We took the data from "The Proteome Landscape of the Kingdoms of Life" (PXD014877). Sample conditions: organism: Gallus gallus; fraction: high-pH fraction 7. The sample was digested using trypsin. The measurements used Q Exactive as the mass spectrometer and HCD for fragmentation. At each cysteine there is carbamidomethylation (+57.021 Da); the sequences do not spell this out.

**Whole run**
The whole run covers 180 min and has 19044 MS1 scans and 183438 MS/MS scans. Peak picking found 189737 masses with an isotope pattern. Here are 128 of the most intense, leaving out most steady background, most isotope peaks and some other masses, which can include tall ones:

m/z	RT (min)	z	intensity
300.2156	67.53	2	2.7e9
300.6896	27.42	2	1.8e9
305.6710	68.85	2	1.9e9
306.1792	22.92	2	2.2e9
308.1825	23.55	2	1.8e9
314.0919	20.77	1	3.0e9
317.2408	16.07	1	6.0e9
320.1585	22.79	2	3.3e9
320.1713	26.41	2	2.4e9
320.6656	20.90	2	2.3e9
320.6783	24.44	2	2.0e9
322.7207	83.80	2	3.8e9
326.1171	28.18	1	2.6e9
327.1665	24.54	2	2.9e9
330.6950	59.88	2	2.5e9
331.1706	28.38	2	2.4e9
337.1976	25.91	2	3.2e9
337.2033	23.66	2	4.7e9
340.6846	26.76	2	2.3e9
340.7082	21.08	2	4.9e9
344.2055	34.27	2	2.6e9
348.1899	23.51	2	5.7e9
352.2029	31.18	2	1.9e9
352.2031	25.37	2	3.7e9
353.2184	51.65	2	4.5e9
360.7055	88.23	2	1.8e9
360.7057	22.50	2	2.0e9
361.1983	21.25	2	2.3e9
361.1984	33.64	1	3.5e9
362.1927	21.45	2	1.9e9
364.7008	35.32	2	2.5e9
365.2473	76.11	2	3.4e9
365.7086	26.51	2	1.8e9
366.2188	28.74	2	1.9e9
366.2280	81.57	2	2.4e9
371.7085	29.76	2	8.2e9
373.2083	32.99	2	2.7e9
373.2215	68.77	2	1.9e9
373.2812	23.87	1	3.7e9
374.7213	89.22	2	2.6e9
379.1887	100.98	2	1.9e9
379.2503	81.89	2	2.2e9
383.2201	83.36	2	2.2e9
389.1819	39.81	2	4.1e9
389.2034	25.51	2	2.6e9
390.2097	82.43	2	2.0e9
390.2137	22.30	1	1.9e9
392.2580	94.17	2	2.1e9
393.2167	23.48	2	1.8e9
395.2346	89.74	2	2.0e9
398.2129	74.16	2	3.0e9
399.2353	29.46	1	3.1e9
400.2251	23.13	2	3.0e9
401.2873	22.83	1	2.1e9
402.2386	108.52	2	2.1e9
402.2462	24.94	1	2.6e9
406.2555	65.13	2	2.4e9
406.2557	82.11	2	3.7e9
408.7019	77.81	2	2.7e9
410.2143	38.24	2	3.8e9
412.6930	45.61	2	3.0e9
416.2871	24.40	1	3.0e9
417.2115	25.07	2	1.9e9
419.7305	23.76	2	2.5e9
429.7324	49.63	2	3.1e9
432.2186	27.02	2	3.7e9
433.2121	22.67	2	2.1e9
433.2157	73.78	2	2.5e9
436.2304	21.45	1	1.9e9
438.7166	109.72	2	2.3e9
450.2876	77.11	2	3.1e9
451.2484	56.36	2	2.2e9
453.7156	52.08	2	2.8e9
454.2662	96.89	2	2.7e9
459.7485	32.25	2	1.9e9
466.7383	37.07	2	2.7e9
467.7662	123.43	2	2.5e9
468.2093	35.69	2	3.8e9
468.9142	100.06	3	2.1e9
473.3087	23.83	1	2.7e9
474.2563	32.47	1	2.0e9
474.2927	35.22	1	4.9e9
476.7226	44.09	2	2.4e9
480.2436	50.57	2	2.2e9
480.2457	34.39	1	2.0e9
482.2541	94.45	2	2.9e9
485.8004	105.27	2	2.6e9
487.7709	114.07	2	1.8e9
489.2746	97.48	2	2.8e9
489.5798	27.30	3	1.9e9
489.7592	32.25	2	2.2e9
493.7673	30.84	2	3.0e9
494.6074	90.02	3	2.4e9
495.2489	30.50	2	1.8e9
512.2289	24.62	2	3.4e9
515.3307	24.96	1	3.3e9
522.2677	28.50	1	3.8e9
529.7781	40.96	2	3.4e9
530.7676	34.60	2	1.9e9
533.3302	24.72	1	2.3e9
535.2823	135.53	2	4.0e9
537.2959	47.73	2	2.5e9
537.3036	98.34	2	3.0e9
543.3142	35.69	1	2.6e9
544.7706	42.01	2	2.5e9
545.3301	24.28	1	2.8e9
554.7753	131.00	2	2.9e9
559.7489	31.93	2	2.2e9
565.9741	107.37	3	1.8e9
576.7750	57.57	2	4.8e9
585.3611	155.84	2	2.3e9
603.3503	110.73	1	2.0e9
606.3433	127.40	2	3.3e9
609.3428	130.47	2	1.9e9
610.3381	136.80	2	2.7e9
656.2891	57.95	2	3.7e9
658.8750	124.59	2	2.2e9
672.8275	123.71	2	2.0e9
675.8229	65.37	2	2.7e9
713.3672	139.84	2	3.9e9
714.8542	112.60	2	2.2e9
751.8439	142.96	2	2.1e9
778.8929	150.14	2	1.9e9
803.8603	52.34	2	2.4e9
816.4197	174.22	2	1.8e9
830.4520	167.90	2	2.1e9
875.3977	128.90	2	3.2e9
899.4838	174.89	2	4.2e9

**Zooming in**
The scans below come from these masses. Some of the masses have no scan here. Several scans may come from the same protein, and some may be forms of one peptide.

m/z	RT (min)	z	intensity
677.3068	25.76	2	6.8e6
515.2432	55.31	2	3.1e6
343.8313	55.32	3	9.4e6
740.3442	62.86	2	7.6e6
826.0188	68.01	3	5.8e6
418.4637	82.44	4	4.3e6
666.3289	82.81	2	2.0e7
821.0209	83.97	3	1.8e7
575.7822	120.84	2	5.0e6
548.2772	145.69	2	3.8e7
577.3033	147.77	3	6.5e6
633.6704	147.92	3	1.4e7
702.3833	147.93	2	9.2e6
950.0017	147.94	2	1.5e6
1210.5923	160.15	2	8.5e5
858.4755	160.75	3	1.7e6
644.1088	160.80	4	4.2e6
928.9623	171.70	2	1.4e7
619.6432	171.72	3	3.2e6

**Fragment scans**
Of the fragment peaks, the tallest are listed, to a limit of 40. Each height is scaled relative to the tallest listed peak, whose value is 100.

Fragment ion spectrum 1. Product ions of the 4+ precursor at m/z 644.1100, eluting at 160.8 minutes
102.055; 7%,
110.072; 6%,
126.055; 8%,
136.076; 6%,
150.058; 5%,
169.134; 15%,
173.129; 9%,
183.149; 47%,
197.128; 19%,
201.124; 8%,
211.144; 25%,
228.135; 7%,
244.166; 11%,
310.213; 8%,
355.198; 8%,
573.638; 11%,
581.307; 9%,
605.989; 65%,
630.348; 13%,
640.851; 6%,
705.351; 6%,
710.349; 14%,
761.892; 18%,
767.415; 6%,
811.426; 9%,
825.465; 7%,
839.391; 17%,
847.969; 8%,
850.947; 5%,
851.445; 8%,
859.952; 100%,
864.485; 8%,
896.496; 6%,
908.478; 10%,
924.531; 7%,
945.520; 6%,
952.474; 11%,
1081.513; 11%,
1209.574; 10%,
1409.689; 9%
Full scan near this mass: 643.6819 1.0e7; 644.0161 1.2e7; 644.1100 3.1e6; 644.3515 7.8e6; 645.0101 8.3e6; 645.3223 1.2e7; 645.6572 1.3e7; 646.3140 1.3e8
ID: SLTALPTPPPPVHLDHGVDSALLPK picked at isotope +1
Reliability: 0.60
Protein: Peroxisome assembly protein 12 (PEX12, A0A8V1AN23), if the peptide is right
Peak identities: 110.072 imm. H, 173.129 a2, 201.124 b2, 244.166 y2, 355.198 b4-H2O, 630.348 y18+++, 825.465 y8-NH3, 847.969 y16++, 896.496 y17++

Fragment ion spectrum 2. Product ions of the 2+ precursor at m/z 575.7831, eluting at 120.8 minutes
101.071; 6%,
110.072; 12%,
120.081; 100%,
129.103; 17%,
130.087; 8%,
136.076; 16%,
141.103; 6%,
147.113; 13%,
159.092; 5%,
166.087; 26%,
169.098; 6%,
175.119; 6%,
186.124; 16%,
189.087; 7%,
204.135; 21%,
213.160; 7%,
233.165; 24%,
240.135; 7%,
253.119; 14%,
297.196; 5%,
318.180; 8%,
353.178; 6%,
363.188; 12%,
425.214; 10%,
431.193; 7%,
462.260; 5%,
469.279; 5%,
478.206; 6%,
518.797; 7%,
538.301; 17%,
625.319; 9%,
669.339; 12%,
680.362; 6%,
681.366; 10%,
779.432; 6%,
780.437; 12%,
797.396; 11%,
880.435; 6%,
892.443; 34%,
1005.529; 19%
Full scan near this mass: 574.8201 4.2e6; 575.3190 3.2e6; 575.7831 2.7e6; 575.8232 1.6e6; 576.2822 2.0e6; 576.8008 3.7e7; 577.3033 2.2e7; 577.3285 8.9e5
ID: SSLHLMQTSF
Reliability: 0.99
Protein: TATA element modulatory factor 1 (TMF1, A0A8V0ZBG5)
Peak identities: 101.071 imm. Q, 110.072 imm. H, 120.081 imm. F, 166.087 y1, 253.119 y2, 425.214 b4, 538.301 b5, 669.339 b6, 797.396 b7, 880.435 b8-H2O

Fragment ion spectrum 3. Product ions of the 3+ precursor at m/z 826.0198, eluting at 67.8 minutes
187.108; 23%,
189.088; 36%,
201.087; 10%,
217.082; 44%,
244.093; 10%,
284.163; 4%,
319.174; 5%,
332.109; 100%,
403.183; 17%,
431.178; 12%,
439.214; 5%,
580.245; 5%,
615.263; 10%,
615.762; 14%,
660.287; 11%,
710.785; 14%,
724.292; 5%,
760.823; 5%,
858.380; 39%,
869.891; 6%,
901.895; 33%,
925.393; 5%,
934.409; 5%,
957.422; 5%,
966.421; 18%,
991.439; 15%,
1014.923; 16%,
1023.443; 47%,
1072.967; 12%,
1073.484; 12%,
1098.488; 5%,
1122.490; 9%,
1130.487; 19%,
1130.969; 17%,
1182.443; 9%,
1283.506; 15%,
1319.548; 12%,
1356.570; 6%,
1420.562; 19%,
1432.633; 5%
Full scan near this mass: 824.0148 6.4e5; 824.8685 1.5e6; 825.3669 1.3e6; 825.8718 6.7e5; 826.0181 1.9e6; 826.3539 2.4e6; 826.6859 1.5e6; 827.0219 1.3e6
ID: SEDVNESPVVHTEEAEM(ox)EESGR
Reliability: 0.99
Protein: TATA element modulatory factor 1 (TMF1, A0A8V0ZBG5)
Peak identities: 189.088 a2, 201.087 internal EA, 217.082 b2, 244.093 internal NE, 284.163 internal SPV, 319.174 y3, 332.109 b3, 403.183 a4, 431.178 b4, 710.785 y12++, 724.292 y6, 858.380 y15++, 901.895 y16++, 957.422 b9, 966.421 y17++, 991.439 y18-CH4SO++, 1014.923 b18++, 1023.443 y18++, 1072.967 y19++, 1098.488 y20-CH4SO++, 1130.487 y20++, 1182.443 y10, 1283.506 y11, 1356.570 y12-CH4SO, 1420.562 y12

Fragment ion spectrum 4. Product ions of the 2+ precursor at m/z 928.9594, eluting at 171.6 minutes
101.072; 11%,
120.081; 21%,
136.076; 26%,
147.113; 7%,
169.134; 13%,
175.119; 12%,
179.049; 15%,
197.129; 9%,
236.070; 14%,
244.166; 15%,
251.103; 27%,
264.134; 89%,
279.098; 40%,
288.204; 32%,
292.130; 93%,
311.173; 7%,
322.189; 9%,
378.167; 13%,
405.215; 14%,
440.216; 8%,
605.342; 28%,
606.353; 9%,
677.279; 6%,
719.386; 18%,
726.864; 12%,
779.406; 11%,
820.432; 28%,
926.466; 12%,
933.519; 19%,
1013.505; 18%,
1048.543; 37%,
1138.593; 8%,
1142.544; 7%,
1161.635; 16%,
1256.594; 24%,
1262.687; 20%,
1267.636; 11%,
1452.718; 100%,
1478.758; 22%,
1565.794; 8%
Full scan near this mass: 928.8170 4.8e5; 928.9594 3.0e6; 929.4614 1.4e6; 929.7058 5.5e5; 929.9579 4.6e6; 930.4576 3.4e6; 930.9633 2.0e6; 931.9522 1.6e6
ID: DYVSETLDLTNPSVFR picked at isotope +1
Reliability: 0.99
Protein: Neurobeachin-like protein 2 (NBEAL2, A0A8V1A682)
Peak identities: 120.081 imm. F, 136.076 imm. Y, 175.119 y1, 251.103 a2, 279.098 b2, 322.189 y2, 378.167 b3, 605.342 y5, 677.279 b6-H2O, 719.386 y6, 820.432 y7, 933.519 y8, 1048.543 y9, 1161.635 y10, 1262.687 y11, 1478.758 y13

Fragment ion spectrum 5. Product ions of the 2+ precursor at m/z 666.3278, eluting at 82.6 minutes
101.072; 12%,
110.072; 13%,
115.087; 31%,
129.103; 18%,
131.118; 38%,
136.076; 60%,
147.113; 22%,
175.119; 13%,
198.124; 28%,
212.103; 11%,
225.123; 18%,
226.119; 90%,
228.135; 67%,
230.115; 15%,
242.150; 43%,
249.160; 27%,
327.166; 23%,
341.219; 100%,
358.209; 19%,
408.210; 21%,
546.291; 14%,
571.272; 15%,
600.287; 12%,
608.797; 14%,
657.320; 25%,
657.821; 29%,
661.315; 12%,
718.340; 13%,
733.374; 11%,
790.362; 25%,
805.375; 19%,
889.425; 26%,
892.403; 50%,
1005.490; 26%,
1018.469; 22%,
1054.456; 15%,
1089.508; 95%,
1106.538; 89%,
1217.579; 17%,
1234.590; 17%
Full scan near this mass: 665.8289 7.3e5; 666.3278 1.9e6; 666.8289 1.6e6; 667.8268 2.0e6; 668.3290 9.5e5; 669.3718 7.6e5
ID: LQAEVEDLEER picked at isotope +1
Reliability: 0.99
Protein: TATA element modulatory factor 1 (TMF1, A0A8V0ZBG5)
Peak identities: 101.072 imm. Q, 175.119 y1, 225.123 b2-NH3, 242.150 b2, 546.291 y4, 600.287 y10-H2O++, 657.320 prec-NH3++, 657.821 prec-NH3++ iso1, 661.315 y5, 790.362 y6, 889.425 y7, 1018.469 y8, 1089.508 y9, 1217.579 y10
Likely interfering peptide: PQTLSSFYSSSK, charge 2, m/z 666.33; its peaks: 147.113 y1, 226.119 b2, 327.166 b3, 408.210 y4, 571.272 y5, 718.340 y6, 805.375 y7, 892.403 y8, 1005.490 y9, 1106.538 y10, 1234.590 y11

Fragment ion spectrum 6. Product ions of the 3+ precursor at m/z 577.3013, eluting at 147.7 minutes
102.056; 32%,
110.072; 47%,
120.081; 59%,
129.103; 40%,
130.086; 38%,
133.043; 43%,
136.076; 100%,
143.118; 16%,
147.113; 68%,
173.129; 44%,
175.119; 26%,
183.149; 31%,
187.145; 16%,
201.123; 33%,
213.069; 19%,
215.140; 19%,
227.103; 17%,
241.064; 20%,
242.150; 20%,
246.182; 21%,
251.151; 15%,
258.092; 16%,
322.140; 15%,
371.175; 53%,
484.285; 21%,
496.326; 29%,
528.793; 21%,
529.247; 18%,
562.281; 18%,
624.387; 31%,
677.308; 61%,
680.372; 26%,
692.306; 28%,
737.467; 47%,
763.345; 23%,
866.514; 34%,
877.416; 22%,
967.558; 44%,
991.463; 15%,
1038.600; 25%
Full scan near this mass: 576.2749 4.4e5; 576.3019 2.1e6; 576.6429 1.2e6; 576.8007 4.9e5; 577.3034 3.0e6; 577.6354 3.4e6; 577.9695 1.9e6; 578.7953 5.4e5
ID: CPITGYATELQHLVK
Reliability: 0.99
Protein: Peroxisome assembly protein 12 (PEX12, A0A8V1AN23)
Peak identities: 102.056 imm. E, 110.072 imm. H, 129.103 y1-H2O, 130.086 y1-NH3, 133.043 a1, 136.076 imm. Y, 147.113 y1, 187.145 internal IT-CO, 215.140 internal IT, 242.150 internal LQ, 246.182 y2, 251.151 internal HL, 258.092 b2, 322.140 internal TGY, 371.175 b3, 484.285 y8++, 496.326 y4, 529.247 b5, 624.387 y5, 677.308 b12-H2O++, 680.372 y12++, 692.306 b6, 737.467 y6, 763.345 b7, 866.514 y7, 967.558 y8, 1038.600 y9

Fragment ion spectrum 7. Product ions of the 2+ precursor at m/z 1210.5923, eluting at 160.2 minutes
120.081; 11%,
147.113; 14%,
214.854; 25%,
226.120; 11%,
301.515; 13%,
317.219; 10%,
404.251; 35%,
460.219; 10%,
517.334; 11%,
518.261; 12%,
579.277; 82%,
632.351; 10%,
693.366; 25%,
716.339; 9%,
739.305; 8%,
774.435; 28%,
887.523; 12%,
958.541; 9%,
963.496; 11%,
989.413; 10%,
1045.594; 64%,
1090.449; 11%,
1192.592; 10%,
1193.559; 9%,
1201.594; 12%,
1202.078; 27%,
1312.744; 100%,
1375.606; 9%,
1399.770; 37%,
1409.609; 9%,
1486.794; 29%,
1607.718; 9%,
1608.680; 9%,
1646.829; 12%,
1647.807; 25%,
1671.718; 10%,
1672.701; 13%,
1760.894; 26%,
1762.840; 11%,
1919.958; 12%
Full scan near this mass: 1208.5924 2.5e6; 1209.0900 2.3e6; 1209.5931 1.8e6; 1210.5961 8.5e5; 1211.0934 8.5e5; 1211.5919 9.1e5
ID: SAAGNTGTNCSSPAVSAIEQISGIK
Reliability: 0.99
Protein: Putative Polycomb group protein ASXL2 (ASXL2, Q5ZM88)
Peak identities: 147.113 y1, 317.219 y3, 404.251 y4, 517.334 y5, 774.435 y7, 887.523 y8, 958.541 y9, 1045.594 y10, 1201.594 prec-H2O++, 1202.078 prec-NH3++, 1312.744 y13, 1375.606 b15, 1399.770 y14, 1486.794 y15, 1646.829 y16, 1760.894 y17

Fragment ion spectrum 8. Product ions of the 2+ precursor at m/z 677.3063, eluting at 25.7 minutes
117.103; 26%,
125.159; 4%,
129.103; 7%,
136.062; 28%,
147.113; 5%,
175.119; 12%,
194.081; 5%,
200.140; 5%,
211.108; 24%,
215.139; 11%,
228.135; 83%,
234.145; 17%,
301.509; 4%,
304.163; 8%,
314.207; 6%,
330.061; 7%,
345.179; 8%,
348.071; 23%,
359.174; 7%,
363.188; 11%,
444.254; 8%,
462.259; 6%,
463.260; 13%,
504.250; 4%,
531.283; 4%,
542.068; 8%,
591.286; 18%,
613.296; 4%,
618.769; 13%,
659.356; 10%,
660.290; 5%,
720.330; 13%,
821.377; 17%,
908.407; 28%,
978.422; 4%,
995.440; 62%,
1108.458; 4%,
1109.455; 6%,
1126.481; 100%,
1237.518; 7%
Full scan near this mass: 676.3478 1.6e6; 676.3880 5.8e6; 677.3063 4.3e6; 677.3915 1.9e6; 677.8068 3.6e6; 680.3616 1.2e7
ID: VQMSSTESQNSR
Reliability: 0.99
Protein: TATA element modulatory factor 1 (TMF1, A0A8V0ZBG5)
Peak identities: 175.119 y1, 200.140 a2, 211.108 b2-NH3, 228.135 b2, 359.174 b3, 504.250 y4, 591.286 y5, 618.769 y11-H2O++, 720.330 y6, 821.377 y7, 908.407 y8, 978.422 b9, 995.440 y9, 1109.455 y10-NH3, 1126.481 y10, 1237.518 y11-NH3

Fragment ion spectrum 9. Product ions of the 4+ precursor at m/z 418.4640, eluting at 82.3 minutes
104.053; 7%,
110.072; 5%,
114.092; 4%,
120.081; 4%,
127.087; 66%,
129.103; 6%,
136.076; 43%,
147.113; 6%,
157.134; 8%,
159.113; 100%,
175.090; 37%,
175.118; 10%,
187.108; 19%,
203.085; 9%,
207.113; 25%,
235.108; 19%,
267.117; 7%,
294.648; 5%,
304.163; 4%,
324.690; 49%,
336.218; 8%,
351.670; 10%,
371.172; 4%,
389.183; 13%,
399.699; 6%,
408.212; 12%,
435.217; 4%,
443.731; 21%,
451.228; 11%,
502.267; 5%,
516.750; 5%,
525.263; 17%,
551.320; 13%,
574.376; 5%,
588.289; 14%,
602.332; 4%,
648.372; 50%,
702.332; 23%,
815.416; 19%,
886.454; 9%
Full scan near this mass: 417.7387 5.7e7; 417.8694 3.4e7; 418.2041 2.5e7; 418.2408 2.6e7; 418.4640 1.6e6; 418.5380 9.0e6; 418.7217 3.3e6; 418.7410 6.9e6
ID: none found
Several fragments fit a peptide of similar m/z: AMYALNHFER, charge 3, m/z 417.87; its peaks: 175.118 y1, 203.085 b2, 304.163 y2, 451.228 y3, 588.289 y4, 702.332 y5, 815.416 y6, 886.454 y7

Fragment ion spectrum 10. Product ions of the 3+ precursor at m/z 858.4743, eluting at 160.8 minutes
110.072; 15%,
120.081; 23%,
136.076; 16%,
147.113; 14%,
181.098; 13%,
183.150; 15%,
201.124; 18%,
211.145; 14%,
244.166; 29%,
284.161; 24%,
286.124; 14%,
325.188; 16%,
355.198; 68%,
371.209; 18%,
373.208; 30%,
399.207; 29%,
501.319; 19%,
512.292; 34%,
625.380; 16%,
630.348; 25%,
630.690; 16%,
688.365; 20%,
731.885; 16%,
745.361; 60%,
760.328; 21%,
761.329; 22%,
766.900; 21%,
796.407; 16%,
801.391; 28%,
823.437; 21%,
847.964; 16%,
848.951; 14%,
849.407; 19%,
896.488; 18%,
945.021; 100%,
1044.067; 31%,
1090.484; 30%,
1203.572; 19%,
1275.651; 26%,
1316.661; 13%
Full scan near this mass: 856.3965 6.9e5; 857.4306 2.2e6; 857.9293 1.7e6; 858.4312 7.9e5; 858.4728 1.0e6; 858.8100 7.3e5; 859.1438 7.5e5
ID: SLTALPTPPPPVHLDHGVDSALLPK picked at isotope +1
Reliability: 0.90
Protein: Peroxisome assembly protein 12 (PEX12, A0A8V1AN23)
Peak identities: 110.072 imm. H, 147.113 y1, 201.124 b2, 244.166 y2, 284.161 b3-H2O, 355.198 b4-H2O, 373.208 b4, 847.964 y16++, 896.488 y17++, 945.021 y18++, 1044.067 y20++

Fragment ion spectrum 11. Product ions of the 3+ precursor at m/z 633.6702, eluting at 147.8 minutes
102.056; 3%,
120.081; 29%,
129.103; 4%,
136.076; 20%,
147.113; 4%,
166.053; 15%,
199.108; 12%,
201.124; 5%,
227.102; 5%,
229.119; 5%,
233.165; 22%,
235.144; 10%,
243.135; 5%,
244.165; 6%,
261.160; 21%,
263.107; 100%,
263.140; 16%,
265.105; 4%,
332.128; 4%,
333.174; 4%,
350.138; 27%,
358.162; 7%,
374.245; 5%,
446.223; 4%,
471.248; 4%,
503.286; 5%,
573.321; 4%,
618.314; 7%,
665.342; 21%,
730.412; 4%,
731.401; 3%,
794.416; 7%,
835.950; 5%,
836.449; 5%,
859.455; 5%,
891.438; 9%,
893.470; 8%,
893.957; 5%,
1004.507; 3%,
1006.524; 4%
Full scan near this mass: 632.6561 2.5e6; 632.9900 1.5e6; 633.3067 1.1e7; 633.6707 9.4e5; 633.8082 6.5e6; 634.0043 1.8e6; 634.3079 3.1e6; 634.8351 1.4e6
ID: LDTRPPNVFENLDQLK
Reliability: 0.90
Protein: Neurobeachin-like protein 2 (NBEAL2, A0A8V1A682)
Peak identities: 102.056 imm. E, 120.081 imm. F, 129.103 y1-H2O, 147.113 y1, 201.124 a2, 229.119 b2, 503.286 y4, 730.412 y6, 794.416 b7, 835.950 y14++, 836.449 y14++ iso1, 859.455 y7, 1006.524 y8

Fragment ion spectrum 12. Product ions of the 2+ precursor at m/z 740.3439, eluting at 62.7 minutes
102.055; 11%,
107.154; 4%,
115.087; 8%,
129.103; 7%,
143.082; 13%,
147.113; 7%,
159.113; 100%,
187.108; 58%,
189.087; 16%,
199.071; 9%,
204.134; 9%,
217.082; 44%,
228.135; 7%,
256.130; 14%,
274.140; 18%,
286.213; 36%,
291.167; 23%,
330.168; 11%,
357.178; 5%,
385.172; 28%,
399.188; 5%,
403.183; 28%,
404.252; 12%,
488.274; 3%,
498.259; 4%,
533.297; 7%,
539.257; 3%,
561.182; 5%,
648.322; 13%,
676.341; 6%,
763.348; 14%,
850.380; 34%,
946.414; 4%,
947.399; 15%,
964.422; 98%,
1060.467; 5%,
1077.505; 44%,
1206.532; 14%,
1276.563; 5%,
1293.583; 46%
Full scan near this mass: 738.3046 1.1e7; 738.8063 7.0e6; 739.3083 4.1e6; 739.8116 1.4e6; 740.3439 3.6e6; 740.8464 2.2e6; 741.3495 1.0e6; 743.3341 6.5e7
ID: SVSEINSDDELSGK
Reliability: 0.99
Protein: TATA element modulatory factor 1 (TMF1, A0A8V0ZBG5)
Peak identities: 102.055 imm. E, 129.103 y1-H2O, 147.113 y1, 159.113 a2, 187.108 b2, 189.087 internal SE-CO, 199.071 internal SE-H2O, 204.134 y2, 217.082 internal SE, 228.135 internal IN, 256.130 b3-H2O, 274.140 b3, 291.167 y3, 330.168 internal SEI, 357.178 internal EIN, 385.172 b4-H2O, 403.183 b4, 404.252 y4, 498.259 b5-H2O, 533.297 y5, 539.257 y10++, 648.322 y6, 763.348 y7, 850.380 y8, 946.414 y9-H2O, 947.399 b9, 964.422 y9, 1077.505 y10, 1276.563 b12, 1293.583 y12

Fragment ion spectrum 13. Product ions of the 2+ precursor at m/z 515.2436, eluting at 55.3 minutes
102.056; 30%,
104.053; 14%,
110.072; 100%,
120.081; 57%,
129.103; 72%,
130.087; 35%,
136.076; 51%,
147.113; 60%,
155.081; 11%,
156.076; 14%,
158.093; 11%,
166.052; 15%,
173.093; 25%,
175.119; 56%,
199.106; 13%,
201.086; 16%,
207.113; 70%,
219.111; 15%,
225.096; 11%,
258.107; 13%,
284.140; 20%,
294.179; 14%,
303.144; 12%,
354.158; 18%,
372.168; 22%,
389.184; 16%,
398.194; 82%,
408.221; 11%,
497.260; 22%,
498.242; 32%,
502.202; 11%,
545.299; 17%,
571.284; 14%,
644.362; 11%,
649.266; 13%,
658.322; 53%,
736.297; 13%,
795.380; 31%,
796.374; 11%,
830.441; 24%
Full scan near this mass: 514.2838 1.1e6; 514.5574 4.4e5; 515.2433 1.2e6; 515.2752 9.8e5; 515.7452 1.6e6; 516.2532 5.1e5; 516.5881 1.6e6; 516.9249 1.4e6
ID: SFHSYNFK
Reliability: 0.99
Protein: Neurobeachin-like protein 2 (NBEAL2, A0A8V1A682)
Peak identities: 110.072 imm. H, 120.081 imm. F, 129.103 y1-H2O, 130.087 y1-NH3, 136.076 imm. Y, 147.113 y1, 207.113 a2, 225.096 internal HS, 294.179 y2, 354.158 b3-H2O, 372.168 b3, 389.184 y6-H2O++, 398.194 y6++, 408.221 y3, 502.202 internal HSYN, 571.284 y4, 658.322 y5, 736.297 b6, 795.380 y6

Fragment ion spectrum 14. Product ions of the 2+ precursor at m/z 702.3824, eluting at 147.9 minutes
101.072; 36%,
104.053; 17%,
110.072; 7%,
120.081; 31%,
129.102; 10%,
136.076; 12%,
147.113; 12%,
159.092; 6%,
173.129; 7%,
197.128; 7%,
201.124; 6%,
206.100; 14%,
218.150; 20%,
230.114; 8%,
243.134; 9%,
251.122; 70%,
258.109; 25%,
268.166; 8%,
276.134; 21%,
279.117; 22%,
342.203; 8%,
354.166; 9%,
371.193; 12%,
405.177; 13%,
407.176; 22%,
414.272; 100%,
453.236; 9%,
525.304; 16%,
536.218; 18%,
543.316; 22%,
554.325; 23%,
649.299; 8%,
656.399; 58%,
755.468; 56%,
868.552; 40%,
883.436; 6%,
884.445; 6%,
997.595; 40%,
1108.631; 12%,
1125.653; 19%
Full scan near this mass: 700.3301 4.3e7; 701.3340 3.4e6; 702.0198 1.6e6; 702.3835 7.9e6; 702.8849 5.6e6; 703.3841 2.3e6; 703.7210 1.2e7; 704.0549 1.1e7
ID: MFQELVLEPVAK
Reliability: 0.99
Protein: Neurobeachin-like protein 2 (NBEAL2, A0A8V1A682)
Peak identities: 101.072 imm. Q, 104.053 imm. M, 120.081 imm. F, 129.102 y1-H2O, 147.113 y1, 197.128 internal PV, 201.124 y2-NH3, 218.150 y2, 230.114 internal QE-CO, 243.134 internal EL, 251.122 a2, 258.109 internal QE, 268.166 internal PVA, 276.134 internal FQ, 279.117 b2, 342.203 internal ELV, 371.193 internal QEL, 405.177 internal FQE, 407.176 b3, 414.272 y4, 525.304 y5-H2O, 536.218 b4, 543.316 y5, 554.325 y10-H2O++, 649.299 b5, 656.399 y6, 755.468 y7, 868.552 y8, 997.595 y9, 1108.631 y10-NH3, 1125.653 y10

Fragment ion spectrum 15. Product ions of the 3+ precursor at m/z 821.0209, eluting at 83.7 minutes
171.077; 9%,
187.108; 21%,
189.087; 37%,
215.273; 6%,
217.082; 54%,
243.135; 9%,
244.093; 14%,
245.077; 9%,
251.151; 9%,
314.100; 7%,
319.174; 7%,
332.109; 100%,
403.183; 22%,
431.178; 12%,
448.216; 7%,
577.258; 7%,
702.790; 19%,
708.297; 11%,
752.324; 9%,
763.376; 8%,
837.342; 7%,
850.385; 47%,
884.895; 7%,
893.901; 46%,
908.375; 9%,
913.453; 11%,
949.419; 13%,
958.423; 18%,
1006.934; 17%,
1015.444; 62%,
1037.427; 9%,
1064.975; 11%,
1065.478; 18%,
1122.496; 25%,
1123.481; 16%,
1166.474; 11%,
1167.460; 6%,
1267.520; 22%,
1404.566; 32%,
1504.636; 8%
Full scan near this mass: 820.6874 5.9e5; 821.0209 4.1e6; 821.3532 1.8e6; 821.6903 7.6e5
ID: SEDVNESPVVHTEEAEMEESGR picked at isotope +1
Reliability: 0.99
Protein: TATA element modulatory factor 1 (TMF1, A0A8V0ZBG5)
Peak identities: 189.087 a2, 217.082 b2, 244.093 internal NE, 245.077 internal ED, 314.100 b3-H2O, 319.174 y3, 332.109 b3, 403.183 a4, 431.178 b4, 448.216 y4, 577.258 y5, 702.790 y12++, 708.297 y6, 752.324 y13++, 837.342 y7, 850.385 y15++, 884.895 y16-H2O++, 893.901 y16++, 908.375 y8, 949.419 y17-H2O++, 958.423 y17++, 1006.934 b18++, 1015.444 y18++, 1037.427 y9, 1064.975 y19++, 1065.478 y19++ iso1, 1122.496 y20++, 1166.474 y10, 1267.520 y11, 1404.566 y12

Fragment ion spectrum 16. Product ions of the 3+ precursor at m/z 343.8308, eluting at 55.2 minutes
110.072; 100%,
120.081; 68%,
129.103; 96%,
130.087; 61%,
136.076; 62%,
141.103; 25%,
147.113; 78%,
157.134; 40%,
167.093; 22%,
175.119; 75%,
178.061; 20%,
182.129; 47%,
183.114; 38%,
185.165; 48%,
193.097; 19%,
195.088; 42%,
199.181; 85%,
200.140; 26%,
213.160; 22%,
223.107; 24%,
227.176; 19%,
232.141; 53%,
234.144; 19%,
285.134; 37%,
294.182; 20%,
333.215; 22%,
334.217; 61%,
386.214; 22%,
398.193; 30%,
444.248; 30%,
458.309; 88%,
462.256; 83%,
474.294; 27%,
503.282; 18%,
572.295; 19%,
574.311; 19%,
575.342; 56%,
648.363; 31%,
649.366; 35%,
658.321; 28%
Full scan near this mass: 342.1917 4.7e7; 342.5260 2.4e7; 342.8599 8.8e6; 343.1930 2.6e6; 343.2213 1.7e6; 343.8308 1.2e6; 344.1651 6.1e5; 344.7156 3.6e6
The same neutral mass as scan 13, at another charge and at about the same time. The peaks in common include that scan's y1, y2, y5 and y6++.
ID: SFHSYNFK
Reliability: 0.98
Protein: Neurobeachin-like protein 2 (NBEAL2, A0A8V1A682)
Peak identities: 110.072 imm. H, 120.081 imm. F, 129.103 y1-H2O, 130.087 y1-NH3, 136.076 imm. Y, 147.113 y1, 294.182 y2, 398.193 y6++, 658.321 y5

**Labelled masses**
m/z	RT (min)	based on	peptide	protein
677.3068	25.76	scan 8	VQMSSTESQNSR	TMF1
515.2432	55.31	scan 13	SFHSYNFK	NBEAL2
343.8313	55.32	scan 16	SFHSYNFK	NBEAL2
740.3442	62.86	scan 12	SVSEINSDDELSGK	TMF1
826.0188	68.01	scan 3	SEDVNESPVVHTEEAEM(ox)EESGR	TMF1
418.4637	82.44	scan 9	not assigned	-
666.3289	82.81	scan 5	LQAEVEDLEER picked at isotope +1	TMF1
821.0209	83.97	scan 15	SEDVNESPVVHTEEAEMEESGR picked at isotope +1	TMF1
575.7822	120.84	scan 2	SSLHLMQTSF	TMF1
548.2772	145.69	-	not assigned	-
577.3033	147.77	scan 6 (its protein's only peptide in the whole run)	CPITGYATELQHLVK	PEX12 (rests on one peptide)
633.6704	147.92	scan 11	LDTRPPNVFENLDQLK	NBEAL2
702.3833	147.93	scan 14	MFQELVLEPVAK	NBEAL2
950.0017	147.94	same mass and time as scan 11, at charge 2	LDTRPPNVFENLDQLK	NBEAL2
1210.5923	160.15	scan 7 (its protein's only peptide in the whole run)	SAAGNTGTNCSSPAVSAIEQISGIK	ASXL2 (rests on one peptide)
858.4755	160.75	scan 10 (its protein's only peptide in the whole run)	SLTALPTPPPPVHLDHGVDSALLPK picked at isotope +1	PEX12 (rests on one peptide)
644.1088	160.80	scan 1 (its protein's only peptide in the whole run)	SLTALPTPPPPVHLDHGVDSALLPK picked at isotope +1 (uncertain)	PEX12, if the peptide is right (rests on one peptide)
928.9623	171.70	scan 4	DYVSETLDLTNPSVFR picked at isotope +1	NBEAL2
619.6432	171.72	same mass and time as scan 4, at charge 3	DYVSETLDLTNPSVFR picked at isotope +1	NBEAL2

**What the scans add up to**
- Scans 2, 3, 5, 8, 12 and 15: 5 peptides of TATA element modulatory factor 1 (TMF1, A0A8V0ZBG5). These scans cover residues 299-308, 353-366, 392-413, 656-666 and 840-851 of its 1108 residues.
- Scans 4, 11, 13, 14 and 16: 4 peptides of Neurobeachin-like protein 2 (NBEAL2, A0A8V1A682). These scans cover residues 1389-1396, 1814-1825, 2123-2138 and 2376-2391 of its 2774 residues.
- Scans 6 and 10: 2 peptides of Peroxisome assembly protein 12 (PEX12, A0A8V1AN23). These scans cover residues 272-296 and 336-350 of its 356 residues. Scan 1 may belong here too.